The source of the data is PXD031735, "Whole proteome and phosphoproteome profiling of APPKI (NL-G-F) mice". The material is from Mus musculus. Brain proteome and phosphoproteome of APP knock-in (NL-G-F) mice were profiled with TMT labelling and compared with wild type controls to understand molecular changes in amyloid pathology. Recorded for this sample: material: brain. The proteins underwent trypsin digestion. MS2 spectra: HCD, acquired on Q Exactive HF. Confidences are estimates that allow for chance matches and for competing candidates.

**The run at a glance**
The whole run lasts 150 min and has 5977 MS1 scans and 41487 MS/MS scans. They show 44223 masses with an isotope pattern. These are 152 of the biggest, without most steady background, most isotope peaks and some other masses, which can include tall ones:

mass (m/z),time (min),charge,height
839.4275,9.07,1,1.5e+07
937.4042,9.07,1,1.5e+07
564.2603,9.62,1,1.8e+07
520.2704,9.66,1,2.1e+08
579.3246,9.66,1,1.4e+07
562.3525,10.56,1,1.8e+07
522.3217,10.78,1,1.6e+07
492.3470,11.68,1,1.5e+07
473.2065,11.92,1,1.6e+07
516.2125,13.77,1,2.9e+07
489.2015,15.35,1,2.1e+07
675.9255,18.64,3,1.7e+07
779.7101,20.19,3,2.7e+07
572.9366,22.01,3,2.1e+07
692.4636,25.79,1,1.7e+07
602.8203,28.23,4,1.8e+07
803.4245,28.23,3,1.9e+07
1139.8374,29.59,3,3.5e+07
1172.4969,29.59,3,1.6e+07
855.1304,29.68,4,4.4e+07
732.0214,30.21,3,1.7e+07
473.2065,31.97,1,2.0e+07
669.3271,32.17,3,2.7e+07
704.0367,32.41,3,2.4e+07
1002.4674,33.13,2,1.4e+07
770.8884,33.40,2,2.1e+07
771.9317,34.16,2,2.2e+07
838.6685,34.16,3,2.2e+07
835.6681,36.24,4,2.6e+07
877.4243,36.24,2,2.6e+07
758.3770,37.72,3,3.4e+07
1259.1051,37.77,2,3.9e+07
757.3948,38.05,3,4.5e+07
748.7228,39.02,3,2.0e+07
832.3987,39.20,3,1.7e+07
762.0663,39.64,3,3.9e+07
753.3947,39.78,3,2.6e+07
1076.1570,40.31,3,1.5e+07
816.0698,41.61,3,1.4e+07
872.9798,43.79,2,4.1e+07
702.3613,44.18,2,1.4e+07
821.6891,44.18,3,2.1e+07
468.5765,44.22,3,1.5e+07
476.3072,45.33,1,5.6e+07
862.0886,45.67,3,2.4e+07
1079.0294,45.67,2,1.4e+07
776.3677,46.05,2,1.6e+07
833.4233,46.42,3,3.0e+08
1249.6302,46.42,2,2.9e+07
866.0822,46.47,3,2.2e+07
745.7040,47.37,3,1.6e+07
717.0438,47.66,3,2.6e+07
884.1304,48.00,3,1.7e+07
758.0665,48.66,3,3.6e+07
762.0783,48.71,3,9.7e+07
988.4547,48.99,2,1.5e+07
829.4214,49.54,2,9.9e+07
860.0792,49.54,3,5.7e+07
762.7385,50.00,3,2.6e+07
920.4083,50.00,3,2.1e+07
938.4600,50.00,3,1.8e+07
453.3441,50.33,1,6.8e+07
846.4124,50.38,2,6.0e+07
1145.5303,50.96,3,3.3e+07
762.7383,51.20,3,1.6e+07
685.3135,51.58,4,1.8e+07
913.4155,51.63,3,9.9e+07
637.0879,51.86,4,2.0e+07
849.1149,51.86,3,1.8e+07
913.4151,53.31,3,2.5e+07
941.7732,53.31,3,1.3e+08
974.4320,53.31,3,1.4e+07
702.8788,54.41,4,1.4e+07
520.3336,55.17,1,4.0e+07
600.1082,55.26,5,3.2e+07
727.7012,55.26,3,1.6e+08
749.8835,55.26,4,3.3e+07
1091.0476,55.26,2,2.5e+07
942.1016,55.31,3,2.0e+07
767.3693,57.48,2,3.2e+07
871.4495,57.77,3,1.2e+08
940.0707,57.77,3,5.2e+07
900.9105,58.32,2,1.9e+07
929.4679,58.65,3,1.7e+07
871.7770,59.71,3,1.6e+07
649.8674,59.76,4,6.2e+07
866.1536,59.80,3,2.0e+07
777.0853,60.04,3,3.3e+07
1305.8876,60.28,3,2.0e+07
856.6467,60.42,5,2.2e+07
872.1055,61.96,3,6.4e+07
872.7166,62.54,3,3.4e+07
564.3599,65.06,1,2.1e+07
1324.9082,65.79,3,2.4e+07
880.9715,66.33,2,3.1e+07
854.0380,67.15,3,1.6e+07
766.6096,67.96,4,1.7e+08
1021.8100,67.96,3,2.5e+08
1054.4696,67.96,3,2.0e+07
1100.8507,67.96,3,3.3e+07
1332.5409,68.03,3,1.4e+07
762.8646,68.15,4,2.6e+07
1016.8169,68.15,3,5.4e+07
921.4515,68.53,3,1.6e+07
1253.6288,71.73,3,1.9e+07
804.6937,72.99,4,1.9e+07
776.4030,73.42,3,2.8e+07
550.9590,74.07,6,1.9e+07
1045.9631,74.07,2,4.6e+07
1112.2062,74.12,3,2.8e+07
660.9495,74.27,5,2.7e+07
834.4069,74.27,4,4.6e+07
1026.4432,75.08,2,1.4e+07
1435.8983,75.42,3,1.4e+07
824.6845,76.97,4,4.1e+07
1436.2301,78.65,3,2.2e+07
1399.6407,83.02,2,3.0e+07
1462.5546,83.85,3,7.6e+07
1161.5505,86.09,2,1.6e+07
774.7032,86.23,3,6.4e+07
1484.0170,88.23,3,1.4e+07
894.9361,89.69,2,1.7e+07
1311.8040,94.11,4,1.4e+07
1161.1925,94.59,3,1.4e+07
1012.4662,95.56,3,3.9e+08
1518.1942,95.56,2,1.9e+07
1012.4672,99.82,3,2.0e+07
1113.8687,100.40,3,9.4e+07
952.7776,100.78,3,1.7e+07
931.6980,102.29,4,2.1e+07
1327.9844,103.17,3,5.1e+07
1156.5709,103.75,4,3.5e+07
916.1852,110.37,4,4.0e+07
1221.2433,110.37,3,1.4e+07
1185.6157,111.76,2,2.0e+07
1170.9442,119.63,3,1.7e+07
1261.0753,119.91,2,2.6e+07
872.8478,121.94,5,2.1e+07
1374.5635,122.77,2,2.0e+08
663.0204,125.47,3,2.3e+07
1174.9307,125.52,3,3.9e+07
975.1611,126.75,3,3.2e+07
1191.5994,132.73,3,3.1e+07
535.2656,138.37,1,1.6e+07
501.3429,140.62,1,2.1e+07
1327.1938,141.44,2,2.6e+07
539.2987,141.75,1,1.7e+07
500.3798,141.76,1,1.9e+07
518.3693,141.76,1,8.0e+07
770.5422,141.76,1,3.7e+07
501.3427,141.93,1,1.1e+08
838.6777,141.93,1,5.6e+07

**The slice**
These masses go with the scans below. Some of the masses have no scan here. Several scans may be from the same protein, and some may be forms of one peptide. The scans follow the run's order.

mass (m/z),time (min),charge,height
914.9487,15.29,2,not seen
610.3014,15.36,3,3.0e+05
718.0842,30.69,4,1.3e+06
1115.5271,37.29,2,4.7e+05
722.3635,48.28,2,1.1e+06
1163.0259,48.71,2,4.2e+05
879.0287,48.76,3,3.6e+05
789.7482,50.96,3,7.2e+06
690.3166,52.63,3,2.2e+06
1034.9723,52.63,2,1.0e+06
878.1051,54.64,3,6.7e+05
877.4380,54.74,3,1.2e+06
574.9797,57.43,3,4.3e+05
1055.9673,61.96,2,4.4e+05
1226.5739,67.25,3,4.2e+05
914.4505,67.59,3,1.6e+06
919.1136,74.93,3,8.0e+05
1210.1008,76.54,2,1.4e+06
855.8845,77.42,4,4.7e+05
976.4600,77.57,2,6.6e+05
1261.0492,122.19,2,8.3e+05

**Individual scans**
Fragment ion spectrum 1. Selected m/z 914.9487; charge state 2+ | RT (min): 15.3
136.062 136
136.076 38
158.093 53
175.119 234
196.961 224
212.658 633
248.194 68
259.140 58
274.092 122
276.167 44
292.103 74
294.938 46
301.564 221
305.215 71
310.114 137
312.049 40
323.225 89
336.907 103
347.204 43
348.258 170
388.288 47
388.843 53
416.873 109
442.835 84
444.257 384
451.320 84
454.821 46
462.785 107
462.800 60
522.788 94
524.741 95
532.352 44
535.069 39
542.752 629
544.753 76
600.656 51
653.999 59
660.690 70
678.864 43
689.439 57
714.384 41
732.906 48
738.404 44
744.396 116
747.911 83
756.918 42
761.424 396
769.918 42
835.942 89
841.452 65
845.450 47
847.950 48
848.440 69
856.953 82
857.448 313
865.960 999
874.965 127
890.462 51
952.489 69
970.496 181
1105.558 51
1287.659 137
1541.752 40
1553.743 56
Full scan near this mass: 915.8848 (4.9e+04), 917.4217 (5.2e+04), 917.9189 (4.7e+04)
Plausible peptides: {"(tmtpro)-ARNDESQLS(ph)PATR": 0.98}
Assigned peaks:
ion	m/z
y1-NH3	158.09
y1	175.12
y2-NH3	259.14
y2	276.17
cleaved tag	305.22
y3	347.20
a1	348.26
y4	444.26
b2	532.35
b4-NH3	744.40
b4	761.42
y8-H3PO4	841.45
p-H3PO4++	865.96
b5	890.46
y9-H3PO4	970.50
b7	1105.56
b9-H3PO4	1287.66
b11	1553.74

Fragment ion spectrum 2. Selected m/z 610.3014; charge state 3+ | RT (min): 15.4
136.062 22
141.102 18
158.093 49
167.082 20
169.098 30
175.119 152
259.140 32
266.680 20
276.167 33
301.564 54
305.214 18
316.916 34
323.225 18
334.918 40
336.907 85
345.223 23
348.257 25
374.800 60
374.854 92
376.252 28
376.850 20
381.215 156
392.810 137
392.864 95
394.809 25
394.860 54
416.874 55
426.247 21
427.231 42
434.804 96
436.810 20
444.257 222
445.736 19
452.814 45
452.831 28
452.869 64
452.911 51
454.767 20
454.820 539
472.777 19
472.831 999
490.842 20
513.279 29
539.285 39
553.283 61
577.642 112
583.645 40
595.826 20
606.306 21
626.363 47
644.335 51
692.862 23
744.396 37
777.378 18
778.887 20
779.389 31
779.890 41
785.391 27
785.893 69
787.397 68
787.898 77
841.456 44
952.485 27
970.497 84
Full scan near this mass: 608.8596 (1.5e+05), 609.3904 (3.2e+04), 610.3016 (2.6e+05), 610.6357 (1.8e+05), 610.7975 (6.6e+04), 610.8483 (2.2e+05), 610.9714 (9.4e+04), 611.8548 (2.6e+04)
Same neutral mass as scan 1, in a different charge state and at about the same time. The peaks in common include that scan's y1, y2 and y4.
Plausible peptides: {"(tmtpro)-ARNDESQLS(ph)PATR": 0.99}
Assigned peaks:
ion	m/z
y1-NH3	158.09
y1	175.12
y2-NH3	259.14
b2++	266.68
y2	276.17
cleaved tag	305.21
a1	348.26
b1	376.25
b4++	381.22
y4-H2O	426.25
y4-NH3	427.23
y4	444.26
b5++	445.74
y5-H3PO4	513.28
b7++	553.28
p-H3PO4+++	577.64
y6-H3PO4	626.36
b9-H3PO4++	644.34
b10-H3PO4++	692.86
b4-NH3	744.40
y8-H3PO4	841.46
y9-H3PO4	970.50

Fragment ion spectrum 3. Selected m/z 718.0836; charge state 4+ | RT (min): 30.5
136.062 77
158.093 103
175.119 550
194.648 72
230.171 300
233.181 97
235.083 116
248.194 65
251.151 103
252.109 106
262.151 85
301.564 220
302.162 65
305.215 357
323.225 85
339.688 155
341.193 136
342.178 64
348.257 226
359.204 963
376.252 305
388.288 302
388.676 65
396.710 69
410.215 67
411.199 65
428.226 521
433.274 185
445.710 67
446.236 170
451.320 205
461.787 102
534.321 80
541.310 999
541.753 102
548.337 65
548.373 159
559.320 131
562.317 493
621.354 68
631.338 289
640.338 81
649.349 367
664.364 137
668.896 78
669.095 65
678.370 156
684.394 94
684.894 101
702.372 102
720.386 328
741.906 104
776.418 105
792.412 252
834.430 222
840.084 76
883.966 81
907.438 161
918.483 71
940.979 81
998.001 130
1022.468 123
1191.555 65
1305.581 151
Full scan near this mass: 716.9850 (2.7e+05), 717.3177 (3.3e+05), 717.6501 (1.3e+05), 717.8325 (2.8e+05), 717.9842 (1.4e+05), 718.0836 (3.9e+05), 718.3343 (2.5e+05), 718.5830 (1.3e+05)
Plausible peptides: {"(tmtpro)-AGESANTK(tmtpro)DS(ph)VDDNHLS(ph)PSR isolated at M+1": 0.99}
Assigned peaks:
ion	m/z
y1-NH3	158.09
y1	175.12
internal HL	251.15
internal NH	252.11
y2	262.15
cleaved tag	305.22
y6-H3PO4++	339.69
y3-H2O	341.19
y3-NH3	342.18
a1	348.26
y3	359.20
b1	376.25
y6++	388.68
y7-H3PO4++	396.71
y4-H3PO4	428.23
b2	433.27
a3	534.32
y5-H3PO4	541.31
internal K(tmtpro)D	548.34
b3	562.32
a4	621.35
b4-H2O	631.34
b4	649.35
y6-H3PO4	678.37
b8++	684.39
b8++ isotope	684.89
b5-H2O	702.37
b5	720.39
b9++	741.91
b10-H3PO4++	776.42
y7-H3PO4	792.41
b6	834.43
y8-H3PO4	907.44
b13-H3PO4++	940.98
b14-H3PO4++	998.00
y9-H3PO4	1022.47

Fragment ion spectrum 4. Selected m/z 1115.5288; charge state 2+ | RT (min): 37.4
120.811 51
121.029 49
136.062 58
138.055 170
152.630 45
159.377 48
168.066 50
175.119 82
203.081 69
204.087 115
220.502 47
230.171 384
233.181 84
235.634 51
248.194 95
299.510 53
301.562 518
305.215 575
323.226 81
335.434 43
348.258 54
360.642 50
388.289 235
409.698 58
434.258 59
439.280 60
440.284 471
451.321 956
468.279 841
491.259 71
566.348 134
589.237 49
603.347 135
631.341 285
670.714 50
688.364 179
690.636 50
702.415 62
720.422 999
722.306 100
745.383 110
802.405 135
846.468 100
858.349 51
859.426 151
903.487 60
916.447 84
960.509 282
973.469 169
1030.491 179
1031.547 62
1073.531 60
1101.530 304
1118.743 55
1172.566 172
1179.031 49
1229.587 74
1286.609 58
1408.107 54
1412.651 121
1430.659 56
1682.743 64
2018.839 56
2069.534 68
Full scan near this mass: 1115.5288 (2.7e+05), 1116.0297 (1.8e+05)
Plausible peptides: {"(tmtpro)-YYGGGGGGGAAGGGS(ph)PGDK(tmtpro)": 0.99}
Assigned peaks:
ion	m/z
cleaved tag	305.22
a1	440.28
y1	451.32
b1	468.28
y2	566.35
a2	603.35
b2	631.34
b3	688.36
y4-H2O	702.42
y4	720.42
b4	745.38
b5	802.41
y6-H3PO4	846.47
b6	859.43
y7-H3PO4	903.49
b7	916.45
y8-H3PO4	960.51
b8	973.47
b9	1030.49
y9-H3PO4	1031.55
a10	1073.53
b10	1101.53
b11	1172.57
b12	1229.59
b13	1286.61
b15-H3PO4	1412.65

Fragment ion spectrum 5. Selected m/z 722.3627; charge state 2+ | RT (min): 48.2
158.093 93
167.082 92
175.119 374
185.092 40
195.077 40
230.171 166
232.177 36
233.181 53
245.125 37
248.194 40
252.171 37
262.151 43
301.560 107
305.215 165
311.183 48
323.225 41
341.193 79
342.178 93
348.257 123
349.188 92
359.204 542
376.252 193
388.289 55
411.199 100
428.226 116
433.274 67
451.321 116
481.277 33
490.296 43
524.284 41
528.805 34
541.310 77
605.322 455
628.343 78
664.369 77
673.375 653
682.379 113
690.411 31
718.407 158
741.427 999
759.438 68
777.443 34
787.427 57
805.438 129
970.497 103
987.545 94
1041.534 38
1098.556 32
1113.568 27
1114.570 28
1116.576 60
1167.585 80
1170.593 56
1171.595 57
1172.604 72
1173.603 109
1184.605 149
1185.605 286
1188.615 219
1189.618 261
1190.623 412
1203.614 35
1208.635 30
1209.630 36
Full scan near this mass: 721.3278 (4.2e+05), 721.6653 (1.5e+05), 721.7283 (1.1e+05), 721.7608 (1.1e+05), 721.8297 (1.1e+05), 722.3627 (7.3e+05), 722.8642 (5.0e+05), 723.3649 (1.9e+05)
Plausible peptides: {"(tmtpro)-AGGDLSLS(ph)PSR": 0.99}
Assigned peaks:
ion	m/z
y1-NH3	158.09
internal PS-H2O	167.08
y1	175.12
internal PS	185.09
y2-NH3	245.13
y2	262.15
cleaved tag	305.22
y3-H2O	341.19
y3-NH3	342.18
a1	348.26
y3	359.20
b1	376.25
y7-H2O++	411.20
y4-H3PO4	428.23
b2	433.27
b3	490.30
y5-H3PO4	541.31
b4	605.32
y6-H3PO4	628.34
p-H3PO4++	673.38
a5	690.41
b5	718.41
y7-H3PO4	741.43
a6	777.44
b6-H2O	787.43
b6	805.44
y10-H3PO4	970.50
b8-H3PO4	987.55

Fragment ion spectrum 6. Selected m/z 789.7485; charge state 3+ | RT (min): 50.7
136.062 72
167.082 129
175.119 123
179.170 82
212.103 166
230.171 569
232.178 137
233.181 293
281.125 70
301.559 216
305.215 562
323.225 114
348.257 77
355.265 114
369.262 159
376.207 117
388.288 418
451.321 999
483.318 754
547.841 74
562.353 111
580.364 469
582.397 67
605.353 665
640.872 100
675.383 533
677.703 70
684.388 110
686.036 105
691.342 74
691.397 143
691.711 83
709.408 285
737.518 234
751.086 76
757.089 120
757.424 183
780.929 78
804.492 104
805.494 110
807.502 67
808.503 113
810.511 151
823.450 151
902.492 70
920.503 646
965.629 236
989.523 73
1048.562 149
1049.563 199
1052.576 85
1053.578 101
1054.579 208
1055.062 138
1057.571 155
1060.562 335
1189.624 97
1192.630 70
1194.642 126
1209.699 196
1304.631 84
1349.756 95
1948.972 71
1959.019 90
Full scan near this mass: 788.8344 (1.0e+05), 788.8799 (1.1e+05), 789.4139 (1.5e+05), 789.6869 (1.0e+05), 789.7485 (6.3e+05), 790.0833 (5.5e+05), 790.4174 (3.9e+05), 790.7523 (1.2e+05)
Plausible peptides: {"(tmtpro)-K(tmtpro)LDEDAS(ph)PNEEK(tmtpro)": 0.99}
Assigned peaks:
ion	m/z
internal PN	212.10
cleaved tag	305.22
b1++	369.26
y1	451.32
b3++	483.32
b4++	547.84
y2-H2O	562.35
y2	580.36
b5++	605.35
b6++	640.87
b7-H3PO4++	675.38
y3-H2O	691.40
y3	709.41
b1	737.52
p-H3PO4+++	757.09
p-H3PO4+++ isotope	757.42
b9-H3PO4++	780.93
y4	823.45
y5-H2O	902.49
y5	920.50
b3	965.63
y6-H3PO4	989.52
y7-H3PO4	1060.56
b5	1209.70
y9-H3PO4	1304.63
b7-H3PO4	1349.76

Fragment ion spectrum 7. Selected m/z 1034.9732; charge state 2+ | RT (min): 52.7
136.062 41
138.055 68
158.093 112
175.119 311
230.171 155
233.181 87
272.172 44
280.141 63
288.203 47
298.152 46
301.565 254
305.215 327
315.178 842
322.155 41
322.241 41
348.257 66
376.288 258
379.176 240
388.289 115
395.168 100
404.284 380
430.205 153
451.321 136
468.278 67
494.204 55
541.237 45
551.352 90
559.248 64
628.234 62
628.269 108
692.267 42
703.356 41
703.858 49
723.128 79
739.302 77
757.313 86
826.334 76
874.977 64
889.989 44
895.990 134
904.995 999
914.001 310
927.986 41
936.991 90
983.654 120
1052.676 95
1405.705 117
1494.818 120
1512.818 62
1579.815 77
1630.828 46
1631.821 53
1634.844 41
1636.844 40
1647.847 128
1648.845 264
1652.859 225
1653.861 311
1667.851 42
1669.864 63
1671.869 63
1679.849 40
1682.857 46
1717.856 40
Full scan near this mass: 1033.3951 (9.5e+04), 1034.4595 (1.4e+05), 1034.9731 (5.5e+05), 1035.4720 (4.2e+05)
Plausible peptides: {"(tmtpro)-VFK(tmtpro)S(ph)ES(ph)EDGM(ox)R": 0.99}
Assigned peaks:
ion	m/z
y1-NH3	158.09
y1	175.12
cleaved tag	305.22
y3-CH4SO	315.18
y2	322.16
a1	376.29
y3	379.18
b1	404.28
y4-CH4SO	430.21
y4	494.20
b2	551.35
y5-CH4SO	559.25
y6-H3PO4	692.27
b3	983.65
b4-H3PO4	1052.68

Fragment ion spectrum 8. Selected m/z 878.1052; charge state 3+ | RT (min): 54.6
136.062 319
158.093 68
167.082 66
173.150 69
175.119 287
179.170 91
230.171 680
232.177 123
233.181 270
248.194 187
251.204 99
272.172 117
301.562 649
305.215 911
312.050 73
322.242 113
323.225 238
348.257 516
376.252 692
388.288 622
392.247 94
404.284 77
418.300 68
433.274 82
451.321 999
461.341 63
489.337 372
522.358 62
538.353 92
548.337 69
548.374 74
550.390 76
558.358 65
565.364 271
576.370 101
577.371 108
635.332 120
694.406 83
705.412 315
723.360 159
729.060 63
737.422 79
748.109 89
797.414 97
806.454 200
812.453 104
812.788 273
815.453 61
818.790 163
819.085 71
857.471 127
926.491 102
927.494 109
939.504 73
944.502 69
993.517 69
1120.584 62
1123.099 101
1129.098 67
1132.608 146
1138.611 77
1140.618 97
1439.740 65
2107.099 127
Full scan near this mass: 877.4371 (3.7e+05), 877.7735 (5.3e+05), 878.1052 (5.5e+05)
Plausible peptides: {"(tmtpro)-ALSETS(ph)S(ph)NK(tmtpro)SYENK(tmtpro) isolated at M+2": 0.70, "(tmtpro)-ALSETS(ph)SNK(tmtpro)S(ph)YENK(tmtpro) isolated at M+2": 0.10, "(tmtpro)-ALSETSS(ph)NK(tmtpro)S(ph)YENK(tmtpro) isolated at M+2": 0.10, "(tmtpro)-ALSET(ph)S(ph)SNK(tmtpro)SYENK(tmtpro) isolated at M+2": 0.05}
The fragments leave the site open.
Assigned peaks (best match):
ion	m/z
cleaved tag	305.22
a1	348.26
b1	376.25
y1	451.32
a2	461.34
b2	489.34
y2-NH3	548.34
a3	548.37
b3-H2O	558.36
y2	565.36
b3	576.37
b3 isotope	577.37
y3	694.41
b4	705.41
y7-NH3++	737.42
b5	806.45
internal K(tmtpro)SYE	812.45
y4	857.47
y5-H2O	926.49
y5-H2O isotope	927.49
y5	944.50

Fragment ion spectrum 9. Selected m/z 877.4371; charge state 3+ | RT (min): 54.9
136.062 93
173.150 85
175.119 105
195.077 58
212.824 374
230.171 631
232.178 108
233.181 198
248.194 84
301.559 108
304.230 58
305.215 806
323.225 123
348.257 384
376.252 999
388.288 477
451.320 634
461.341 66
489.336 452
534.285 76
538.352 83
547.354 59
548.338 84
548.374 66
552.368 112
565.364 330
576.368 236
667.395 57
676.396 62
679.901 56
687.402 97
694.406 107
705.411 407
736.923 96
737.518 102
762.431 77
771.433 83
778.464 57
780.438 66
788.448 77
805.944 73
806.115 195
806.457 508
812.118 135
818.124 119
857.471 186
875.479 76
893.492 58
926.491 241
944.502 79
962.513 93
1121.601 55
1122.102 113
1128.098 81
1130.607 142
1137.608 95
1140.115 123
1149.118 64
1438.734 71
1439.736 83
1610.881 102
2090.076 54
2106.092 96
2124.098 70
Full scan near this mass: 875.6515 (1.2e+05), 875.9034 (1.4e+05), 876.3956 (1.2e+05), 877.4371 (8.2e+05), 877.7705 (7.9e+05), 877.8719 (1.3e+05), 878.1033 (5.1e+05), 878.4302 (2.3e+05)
Plausible peptides: {"(tmtpro)-ALSETSS(ph)NK(tmtpro)S(ph)YENK(tmtpro)": 0.80, "(tmtpro)-ALSETS(ph)SNK(tmtpro)S(ph)YENK(tmtpro)": 0.20}
The fragments leave the site open.
Assigned peaks (best match):
ion	m/z
cleaved tag	305.22
a1	348.26
b1	376.25
y1	451.32
a2	461.34
b2	489.34
y2-H2O	547.35
y2-NH3	548.34
a3	548.37
y2	565.36
b3	576.37
y3-H2O	676.40
y6-H3PO4++	679.90
b4-H2O	687.40
y3	694.41
b4	705.41
y7-H3PO4++	736.92
a5	778.46
b5-H2O	788.45
b5	806.46
y4	857.47
b6-H2O	875.48
b6	893.49
y5-H3PO4	926.49
b7-H3PO4	962.51
y6-NH3	1439.74

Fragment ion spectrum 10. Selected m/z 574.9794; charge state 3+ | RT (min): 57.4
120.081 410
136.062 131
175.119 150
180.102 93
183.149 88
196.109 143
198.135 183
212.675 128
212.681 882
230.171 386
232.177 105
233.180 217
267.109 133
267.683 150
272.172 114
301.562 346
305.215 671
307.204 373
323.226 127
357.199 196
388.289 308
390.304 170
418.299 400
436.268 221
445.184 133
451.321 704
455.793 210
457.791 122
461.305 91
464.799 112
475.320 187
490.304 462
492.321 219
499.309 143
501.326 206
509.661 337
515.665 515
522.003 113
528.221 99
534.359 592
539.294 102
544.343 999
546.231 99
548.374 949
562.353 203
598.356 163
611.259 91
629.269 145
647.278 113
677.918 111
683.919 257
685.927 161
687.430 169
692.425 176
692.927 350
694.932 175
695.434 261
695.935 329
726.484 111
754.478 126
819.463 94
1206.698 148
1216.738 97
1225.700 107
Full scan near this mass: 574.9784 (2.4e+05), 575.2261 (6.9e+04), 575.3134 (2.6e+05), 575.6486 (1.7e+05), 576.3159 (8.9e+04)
Plausible peptides: {"(tmtpro)-LGS(ph)PIRS(ph)PK(tmtpro)": 0.99}
Assigned peaks:
ion	m/z
cleaved tag	305.22
a1	390.30
b1	418.30
y1	451.32
b6-H3PO4++	455.79
b2	475.32
y6-H3PO4++	492.32
b7-H3PO4++	539.29
b3-H3PO4	544.34
y2	548.37
b5-H3PO4	754.48

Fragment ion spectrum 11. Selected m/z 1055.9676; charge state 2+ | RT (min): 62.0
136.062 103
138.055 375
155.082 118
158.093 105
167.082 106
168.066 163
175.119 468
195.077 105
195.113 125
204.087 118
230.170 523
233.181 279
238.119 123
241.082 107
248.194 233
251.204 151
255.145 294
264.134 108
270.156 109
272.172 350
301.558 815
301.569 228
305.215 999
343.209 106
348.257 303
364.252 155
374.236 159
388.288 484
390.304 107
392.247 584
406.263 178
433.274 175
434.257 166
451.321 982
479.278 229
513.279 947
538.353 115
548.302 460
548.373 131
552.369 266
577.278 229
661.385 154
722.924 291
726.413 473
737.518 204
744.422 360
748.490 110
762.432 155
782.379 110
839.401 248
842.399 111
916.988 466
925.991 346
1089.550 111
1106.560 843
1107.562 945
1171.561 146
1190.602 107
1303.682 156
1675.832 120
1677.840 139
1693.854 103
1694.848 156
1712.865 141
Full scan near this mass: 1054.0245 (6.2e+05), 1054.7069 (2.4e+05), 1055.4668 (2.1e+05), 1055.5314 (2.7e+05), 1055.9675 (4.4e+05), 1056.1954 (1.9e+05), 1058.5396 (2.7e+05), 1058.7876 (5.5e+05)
Plausible peptides: {"(tmtpro)-SSS(ph)LT(ph)PGLGGPDSM(ox)APR isolated at M+1": 0.80, "(tmtpro)-SSS(ph)LTPGLGGPDS(ph)M(ox)APR isolated at M+1": 0.15}
The fragments leave the site open.
Assigned peaks (best match):
ion	m/z
y1-NH3	158.09
y1	175.12
y2-NH3	255.15
y2	272.17
cleaved tag	305.22
y3	343.21
a1	364.25
b1	392.25
b2	479.28
y5-CH4SO	513.28
b3-H3PO4	548.30
y5	577.28
b4-H3PO4	661.39
y8-CH4SO	782.38
y9-CH4SO	839.40
b5-H3PO4	842.40
y12-CH4SO	1106.56
y12-CH4SO isotope	1107.56

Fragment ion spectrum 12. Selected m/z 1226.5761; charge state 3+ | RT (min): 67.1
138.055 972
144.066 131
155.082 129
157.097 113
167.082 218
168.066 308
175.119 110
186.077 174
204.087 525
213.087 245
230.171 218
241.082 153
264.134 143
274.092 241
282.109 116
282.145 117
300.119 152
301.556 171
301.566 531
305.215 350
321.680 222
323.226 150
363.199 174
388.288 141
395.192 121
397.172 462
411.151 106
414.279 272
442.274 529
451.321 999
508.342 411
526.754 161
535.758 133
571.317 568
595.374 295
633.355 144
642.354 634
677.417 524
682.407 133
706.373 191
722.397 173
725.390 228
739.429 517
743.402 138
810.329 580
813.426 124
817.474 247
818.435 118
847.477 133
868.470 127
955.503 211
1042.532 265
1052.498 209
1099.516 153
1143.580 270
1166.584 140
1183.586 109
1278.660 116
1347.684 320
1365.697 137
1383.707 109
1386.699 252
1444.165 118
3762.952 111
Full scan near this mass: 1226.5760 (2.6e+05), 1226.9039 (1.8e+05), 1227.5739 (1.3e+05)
Plausible peptides: {"(tmtpro)-HEATS(ph)EEILSPPSDSGGPDGSVTSSEGSSGK(tmtpro) isolated at M+1": 0.70, "(tmtpro)-HEATSEEILS(ph)PPSDSGGPDGSVTSSEGSSGK(tmtpro) isolated at M+1": 0.20, "(tmtpro)-HEAT(ph)SEEILSPPSDSGGPDGSVTSSEGSSGK(tmtpro) isolated at M+1": 0.05}
The fragments leave the site open.
Assigned peaks (best match):
ion	m/z
internal GP	155.08
internal PD	213.09
internal SPP-H2O	264.13
internal PSD-H2O	282.11
internal SPP	282.15
internal PSD	300.12
cleaved tag	305.22
b3++	321.68
b4-H2O++	363.20
internal PPSD	397.17
a1	414.28
b1	442.27
y1	451.32
y2	508.34
b7-H3PO4++	535.76
b2	571.32
y3	595.37
b3	642.35
y4	682.41
y5-NH3	722.40
b4-H2O	725.39
y5	739.43
b4	743.40
y6	868.47
y7	955.50
y8	1042.53
y9	1143.58
b8-H3PO4	1183.59
b10-H3PO4	1383.71
y12	1386.70

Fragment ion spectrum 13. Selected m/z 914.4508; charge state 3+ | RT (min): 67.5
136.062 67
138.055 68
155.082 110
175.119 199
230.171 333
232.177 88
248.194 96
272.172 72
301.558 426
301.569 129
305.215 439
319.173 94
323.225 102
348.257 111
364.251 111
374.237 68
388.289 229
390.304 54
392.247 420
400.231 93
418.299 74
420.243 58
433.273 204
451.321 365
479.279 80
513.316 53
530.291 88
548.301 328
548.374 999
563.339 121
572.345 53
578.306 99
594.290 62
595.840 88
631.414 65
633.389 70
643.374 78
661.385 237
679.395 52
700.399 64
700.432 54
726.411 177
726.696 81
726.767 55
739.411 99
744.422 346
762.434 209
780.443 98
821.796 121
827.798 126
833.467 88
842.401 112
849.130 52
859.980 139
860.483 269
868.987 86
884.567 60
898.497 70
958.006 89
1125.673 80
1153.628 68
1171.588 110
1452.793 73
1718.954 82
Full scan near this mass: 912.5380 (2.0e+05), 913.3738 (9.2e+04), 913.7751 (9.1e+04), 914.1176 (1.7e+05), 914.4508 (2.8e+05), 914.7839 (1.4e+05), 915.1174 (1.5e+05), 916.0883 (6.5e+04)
Plausible peptides: {"(tmtpro)-SSSLTPGLGGPDS(ph)M(ox)APRT(ph)PK(tmtpro) isolated at M+1": 0.40, "(tmtpro)-SSSLT(ph)PGLGGPDSM(ox)APRT(ph)PK(tmtpro) isolated at M+1": 0.35, "(tmtpro)-SSS(ph)LTPGLGGPDSM(ox)APRT(ph)PK(tmtpro) isolated at M+1": 0.10}
The fragments leave the site open.
Assigned peaks (best match):
ion	m/z
cleaved tag	305.22
a1	364.25
b1	392.25
y1	451.32
b2	479.28
b3-H2O	548.30
y2	548.37
y3-H3PO4	631.41
b4-H2O	661.39
b4	679.40
b5-H2O	762.43
b5	780.44
y5-H3PO4	884.57

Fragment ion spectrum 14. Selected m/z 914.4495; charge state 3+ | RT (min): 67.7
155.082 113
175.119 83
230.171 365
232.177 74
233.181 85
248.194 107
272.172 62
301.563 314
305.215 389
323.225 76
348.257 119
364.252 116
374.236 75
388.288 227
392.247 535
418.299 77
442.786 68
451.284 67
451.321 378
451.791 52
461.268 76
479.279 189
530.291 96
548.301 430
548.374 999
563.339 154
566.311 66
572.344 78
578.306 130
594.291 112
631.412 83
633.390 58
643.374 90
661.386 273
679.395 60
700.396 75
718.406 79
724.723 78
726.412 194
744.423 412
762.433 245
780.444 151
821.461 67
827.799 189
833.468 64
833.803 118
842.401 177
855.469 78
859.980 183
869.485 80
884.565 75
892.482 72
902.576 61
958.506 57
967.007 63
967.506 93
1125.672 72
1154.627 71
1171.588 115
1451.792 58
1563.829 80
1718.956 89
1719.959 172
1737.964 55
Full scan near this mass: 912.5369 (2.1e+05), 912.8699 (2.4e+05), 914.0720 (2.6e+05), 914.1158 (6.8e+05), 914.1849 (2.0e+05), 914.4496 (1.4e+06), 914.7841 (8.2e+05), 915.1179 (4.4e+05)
Plausible peptides: {"(tmtpro)-SSSLTPGLGGPDS(ph)M(ox)APRT(ph)PK(tmtpro) isolated at M+1": 0.55, "(tmtpro)-SSSLT(ph)PGLGGPDSM(ox)APRT(ph)PK(tmtpro) isolated at M+1": 0.20, "(tmtpro)-SSSLT(ph)PGLGGPDS(ph)M(ox)APRTPK(tmtpro) isolated at M+1": 0.15}
The fragments leave the site open.
Assigned peaks (best match):
ion	m/z
cleaved tag	305.22
a1	364.25
b1	392.25
y5-H3PO4++	442.79
a2	451.28
y1	451.32
b2-H2O	461.27
b2	479.28
b3-H2O	548.30
y2	548.37
b3	566.31
y3-H3PO4	631.41
b4-H2O	661.39
b4	679.40
b5-H2O	762.43
b5	780.44
y5-H3PO4	884.57

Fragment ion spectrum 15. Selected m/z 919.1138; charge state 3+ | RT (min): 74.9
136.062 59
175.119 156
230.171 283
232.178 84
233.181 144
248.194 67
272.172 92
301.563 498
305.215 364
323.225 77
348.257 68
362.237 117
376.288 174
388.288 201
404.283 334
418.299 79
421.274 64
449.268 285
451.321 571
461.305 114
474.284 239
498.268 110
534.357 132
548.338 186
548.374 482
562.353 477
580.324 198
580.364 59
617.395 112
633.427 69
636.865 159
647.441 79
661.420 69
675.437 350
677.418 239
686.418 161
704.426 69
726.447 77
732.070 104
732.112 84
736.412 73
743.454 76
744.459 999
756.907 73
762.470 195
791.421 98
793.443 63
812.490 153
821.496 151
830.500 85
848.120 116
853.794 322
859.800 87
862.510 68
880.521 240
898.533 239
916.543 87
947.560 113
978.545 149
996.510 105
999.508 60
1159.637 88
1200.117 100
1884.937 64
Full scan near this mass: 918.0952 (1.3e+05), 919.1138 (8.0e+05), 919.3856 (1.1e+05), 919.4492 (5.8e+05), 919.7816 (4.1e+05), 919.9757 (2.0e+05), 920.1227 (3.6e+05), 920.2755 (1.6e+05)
Plausible peptides: {"(tmtpro)-GSLISTDS(ph)GNS(ph)LPDRNPEK(tmtpro)": 0.98}
Assigned peaks:
ion	m/z
cleaved tag	305.22
b1	362.24
a2	421.27
b2	449.27
y1	451.32
y5++	474.28
a3	534.36
b3	562.35
y7++	580.32
y2	580.36
y8++	636.87
a4	647.44
b4	675.44
y3	677.42
b5-H2O	744.46
y11-H3PO4++	756.91
b5	762.47
y5	947.56
b7	978.55
y7	1159.64

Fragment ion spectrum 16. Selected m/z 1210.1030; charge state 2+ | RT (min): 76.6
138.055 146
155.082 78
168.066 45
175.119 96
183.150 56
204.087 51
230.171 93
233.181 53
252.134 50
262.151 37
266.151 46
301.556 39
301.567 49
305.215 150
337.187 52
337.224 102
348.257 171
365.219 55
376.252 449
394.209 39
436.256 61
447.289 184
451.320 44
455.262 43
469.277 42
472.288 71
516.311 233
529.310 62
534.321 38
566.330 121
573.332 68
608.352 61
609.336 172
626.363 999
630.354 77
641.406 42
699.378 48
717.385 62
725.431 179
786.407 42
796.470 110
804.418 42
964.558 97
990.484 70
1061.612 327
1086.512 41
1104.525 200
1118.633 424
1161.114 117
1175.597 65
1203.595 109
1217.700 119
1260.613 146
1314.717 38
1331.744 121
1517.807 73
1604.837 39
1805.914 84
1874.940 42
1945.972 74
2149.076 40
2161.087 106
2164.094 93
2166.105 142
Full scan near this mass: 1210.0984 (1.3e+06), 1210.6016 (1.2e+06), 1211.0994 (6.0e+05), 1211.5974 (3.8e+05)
Plausible peptides: {"(tmtpro)-AAS(ph)GGSSGENVGPPAAVPGPLSR": 0.98}
Assigned peaks:
ion	m/z
internal GP	155.08
y1	175.12
internal GPP	252.13
y2	262.15
internal PPA	266.15
cleaved tag	305.22
internal PPAA	337.19
a1	348.26
internal PGPL	365.22
b1	376.25
internal PPAAV	436.26
b2	447.29
y4-NH3	455.26
y4	472.29
b3-H3PO4	516.31
y5	529.31
b4-H3PO4	573.33
y6-H2O	608.35
y6-NH3	609.34
y6	626.36
b5-H3PO4	630.35
b6-H3PO4	717.39
y7	725.43
y8	796.47
b7-H3PO4	804.42
y10	964.56
b9-H3PO4	990.48
y11	1061.61
b10-H3PO4	1104.53
y12	1118.63
p-H3PO4++	1161.11
b11-H3PO4	1203.60
y13	1217.70
b12-H3PO4	1260.61
y14-NH3	1314.72
y14	1331.74
y16	1517.81
y17	1604.84
y20	1805.91
y21-H3PO4	1874.94
y22-H3PO4	1945.97

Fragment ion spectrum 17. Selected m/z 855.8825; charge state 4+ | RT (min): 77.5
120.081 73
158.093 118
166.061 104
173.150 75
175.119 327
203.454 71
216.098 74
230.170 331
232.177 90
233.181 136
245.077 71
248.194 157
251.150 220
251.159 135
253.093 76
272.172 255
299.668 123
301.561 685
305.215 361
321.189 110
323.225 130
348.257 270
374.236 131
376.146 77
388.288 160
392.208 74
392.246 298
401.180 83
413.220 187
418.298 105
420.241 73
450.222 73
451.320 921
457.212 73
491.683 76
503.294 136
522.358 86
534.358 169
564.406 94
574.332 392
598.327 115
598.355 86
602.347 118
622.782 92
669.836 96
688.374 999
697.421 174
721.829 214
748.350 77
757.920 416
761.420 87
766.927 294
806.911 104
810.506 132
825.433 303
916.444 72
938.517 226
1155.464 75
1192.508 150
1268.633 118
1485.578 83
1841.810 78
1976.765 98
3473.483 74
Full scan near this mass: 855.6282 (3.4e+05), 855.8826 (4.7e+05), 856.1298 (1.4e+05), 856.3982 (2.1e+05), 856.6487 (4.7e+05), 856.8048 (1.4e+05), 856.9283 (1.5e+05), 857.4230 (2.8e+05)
Plausible peptides: {"(tmtpro)-SHS(ph)ANDSEEFFREDDSGADLHNATNLR isolated at M+2": 0.70, "(tmtpro)-S(ph)HSANDSEEFFREDDSGADLHNATNLR isolated at M+2": 0.10, "(tmtpro)-SHSANDS(ph)EEFFREDDSGADLHNATNLR isolated at M+2": 0.10}
The fragments leave the site open.
Assigned peaks (best match):
ion	m/z
F immonium	120.08
y1-NH3	158.09
y1	175.12
internal SGA	216.10
b3-H3PO4++	299.67
cleaved tag	305.22
b5-H3PO4++	392.21
b1	392.25
internal RED	401.18
y7++	413.22
y4	503.29
y5	574.33
b3-H3PO4	598.33
y6	688.37
y7	825.43
y8	938.52
y12	1268.63

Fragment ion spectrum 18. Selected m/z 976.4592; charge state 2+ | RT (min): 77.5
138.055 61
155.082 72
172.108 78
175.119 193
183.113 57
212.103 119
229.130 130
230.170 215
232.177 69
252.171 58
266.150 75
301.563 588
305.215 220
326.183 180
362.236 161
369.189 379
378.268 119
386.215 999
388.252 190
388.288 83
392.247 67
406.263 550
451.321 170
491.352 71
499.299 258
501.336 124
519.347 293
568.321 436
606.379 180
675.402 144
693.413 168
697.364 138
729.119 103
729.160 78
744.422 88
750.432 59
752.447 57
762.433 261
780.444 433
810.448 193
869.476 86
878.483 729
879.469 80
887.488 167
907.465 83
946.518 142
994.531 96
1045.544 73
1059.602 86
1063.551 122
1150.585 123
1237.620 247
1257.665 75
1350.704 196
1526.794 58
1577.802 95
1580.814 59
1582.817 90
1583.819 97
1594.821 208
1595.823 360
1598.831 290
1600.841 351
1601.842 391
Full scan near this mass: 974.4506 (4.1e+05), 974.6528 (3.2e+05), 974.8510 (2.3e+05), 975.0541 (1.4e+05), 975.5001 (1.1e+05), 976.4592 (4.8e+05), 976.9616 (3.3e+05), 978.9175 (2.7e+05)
Plausible peptides: {"(tmtpro)-TISSSPS(ph)IES(ph)LPGGR": 0.75, "(tmtpro)-TISSS(ph)PSIES(ph)LPGGR": 0.25}
The fragments leave the site open.
Assigned peaks (best match):
ion	m/z
internal PG	155.08
y1	175.12
internal PGG	212.10
cleaved tag	305.22
y4-NH3	369.19
a1	378.27
y4	386.22
b1	406.26
a2	491.35
y5	499.30
b2-H2O	501.34
b2	519.35
y6-H3PO4	568.32
b3	606.38
b4-H2O	675.40
b4	693.41
y7-H3PO4	697.36
a5	752.45
b5-H2O	762.43
b5	780.44
y8-H3PO4	810.45
b7-H3PO4	946.52
b8-H3PO4	1059.60

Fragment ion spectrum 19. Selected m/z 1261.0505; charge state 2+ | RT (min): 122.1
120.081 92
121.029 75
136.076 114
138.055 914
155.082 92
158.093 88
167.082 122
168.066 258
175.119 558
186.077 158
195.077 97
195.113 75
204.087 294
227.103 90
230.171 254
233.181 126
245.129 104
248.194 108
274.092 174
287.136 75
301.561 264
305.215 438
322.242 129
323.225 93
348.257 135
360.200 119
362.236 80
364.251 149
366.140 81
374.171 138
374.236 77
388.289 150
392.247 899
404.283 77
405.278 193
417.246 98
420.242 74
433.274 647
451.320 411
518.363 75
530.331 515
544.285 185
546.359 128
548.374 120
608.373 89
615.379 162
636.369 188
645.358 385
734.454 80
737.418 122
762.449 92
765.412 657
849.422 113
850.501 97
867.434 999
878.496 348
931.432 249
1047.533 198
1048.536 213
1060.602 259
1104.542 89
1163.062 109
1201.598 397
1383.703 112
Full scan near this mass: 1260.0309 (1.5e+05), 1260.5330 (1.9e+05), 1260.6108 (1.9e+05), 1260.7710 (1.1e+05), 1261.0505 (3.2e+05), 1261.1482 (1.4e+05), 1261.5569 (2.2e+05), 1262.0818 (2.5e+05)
Plausible peptides: {"(tmtpro)-QLS(ph)FSEDS(ph)DLSSDDILER isolated at M+1": 0.60, "(tmtpro)-QLS(ph)FS(ph)EDSDLSSDDILER isolated at M+1": 0.25, "(tmtpro)-QLSFS(ph)EDS(ph)DLSSDDILER isolated at M+1": 0.10}
The fragments leave the site open.
Assigned peaks (best match):
ion	m/z
F immonium	120.08
y1-NH3	158.09
y1	175.12
y2-NH3	287.14
cleaved tag	305.22
a1	405.28
y3	417.25
b1	433.27
a2	518.36
y4	530.33
b2	546.36
b3-H3PO4	615.38
y5	645.36
b4-H3PO4	762.45
y9	1047.53
y9 isotope	1048.54

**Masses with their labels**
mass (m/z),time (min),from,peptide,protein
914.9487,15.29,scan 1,(tmtpro)-ARNDESQLS(ph)PATR,Plec
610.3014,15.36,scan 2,(tmtpro)-ARNDESQLS(ph)PATR,Plec
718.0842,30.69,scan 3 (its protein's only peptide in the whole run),(tmtpro)-AGESANTK(tmtpro)DS(ph)VDDNHLS(ph)PSR isolated at M+1,Kcnb2 (rests on one peptide)
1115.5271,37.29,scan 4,(tmtpro)-YYGGGGGGGAAGGGS(ph)PGDK(tmtpro),Begain
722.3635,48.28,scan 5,(tmtpro)-AGGDLSLS(ph)PSR,Begain
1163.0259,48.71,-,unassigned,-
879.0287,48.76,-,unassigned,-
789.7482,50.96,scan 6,(tmtpro)-K(tmtpro)LDEDAS(ph)PNEEK(tmtpro),Klc2
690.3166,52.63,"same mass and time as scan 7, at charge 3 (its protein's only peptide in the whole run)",(tmtpro)-VFK(tmtpro)S(ph)ES(ph)EDGM(ox)R,Scn8a (rests on one peptide)
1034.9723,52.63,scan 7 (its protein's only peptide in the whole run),(tmtpro)-VFK(tmtpro)S(ph)ES(ph)EDGM(ox)R,Scn8a (rests on one peptide)
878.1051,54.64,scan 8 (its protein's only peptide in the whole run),(tmtpro)-ALSETS(ph)S(ph)NK(tmtpro)SYENK(tmtpro) isolated at M+2 (site uncertain),Kcnb2 (rests on one peptide)
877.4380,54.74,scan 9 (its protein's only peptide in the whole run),(tmtpro)-ALSETSS(ph)NK(tmtpro)S(ph)YENK(tmtpro) (site uncertain),Kcnb2 (rests on one peptide)
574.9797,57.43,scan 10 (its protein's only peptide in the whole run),(tmtpro)-LGS(ph)PIRS(ph)PK(tmtpro),Taf3 (rests on one peptide)
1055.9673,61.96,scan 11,(tmtpro)-SSS(ph)LT(ph)PGLGGPDSM(ox)APR isolated at M+1 (site uncertain),Shisa7
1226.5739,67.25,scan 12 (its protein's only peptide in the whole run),(tmtpro)-HEATS(ph)EEILSPPSDSGGPDGSVTSSEGSSGK(tmtpro) isolated at M+1 (site uncertain),Mical3 (rests on one peptide)
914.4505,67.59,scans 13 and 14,(tmtpro)-SSSLTPGLGGPDS(ph)M(ox)APRT(ph)PK(tmtpro) isolated at M+1 (site uncertain),Shisa7
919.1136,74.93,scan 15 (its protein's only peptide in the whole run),(tmtpro)-GSLISTDS(ph)GNS(ph)LPDRNPEK(tmtpro),Dock9 (rests on one peptide)
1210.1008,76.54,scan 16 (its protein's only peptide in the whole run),(tmtpro)-AAS(ph)GGSSGENVGPPAAVPGPLSR,Taok2 (or a close relative) (rests on one peptide)
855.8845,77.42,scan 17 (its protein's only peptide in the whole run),(tmtpro)-SHS(ph)ANDSEEFFREDDSGADLHNATNLR isolated at M+2 (site uncertain),Uncharacterized protein KIAA0930 homolog (Q3UE31) (rests on one peptide)
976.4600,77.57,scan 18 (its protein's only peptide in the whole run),(tmtpro)-TISSSPS(ph)IES(ph)LPGGR (site uncertain),Tbc1d5 (rests on one peptide)
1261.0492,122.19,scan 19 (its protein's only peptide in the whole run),(tmtpro)-QLS(ph)FSEDS(ph)DLSSDDILER isolated at M+1 (site uncertain),Mical3 (rests on one peptide)

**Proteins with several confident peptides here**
- Scans 3, 8 and 9: 2 peptides of Potassium voltage-gated channel subfamily B member 2 (Kcnb2, A6H8H5). These scans cover residues 472-491 and 498-511 of its 907 residues.
- Scans 4 and 5: 2 peptides of Brain-enriched guanylate kinase-associated protein (Begain, Q68EF6). These scans cover residues 449-467 and 503-513 of its 600 residues.
- Scans 11, 13 and 14: 2 peptides of Protein shisa-7 (Shisa7, Q8C3Q5). These scans cover residues 248-267 of its 558 residues.
- Scans 12 and 19: 2 peptides of [F-actin]-monooxygenase MICAL3 (Mical3, Q8CJ19). These scans cover residues 1656-1686 and 1781-1798 of its 1993 residues.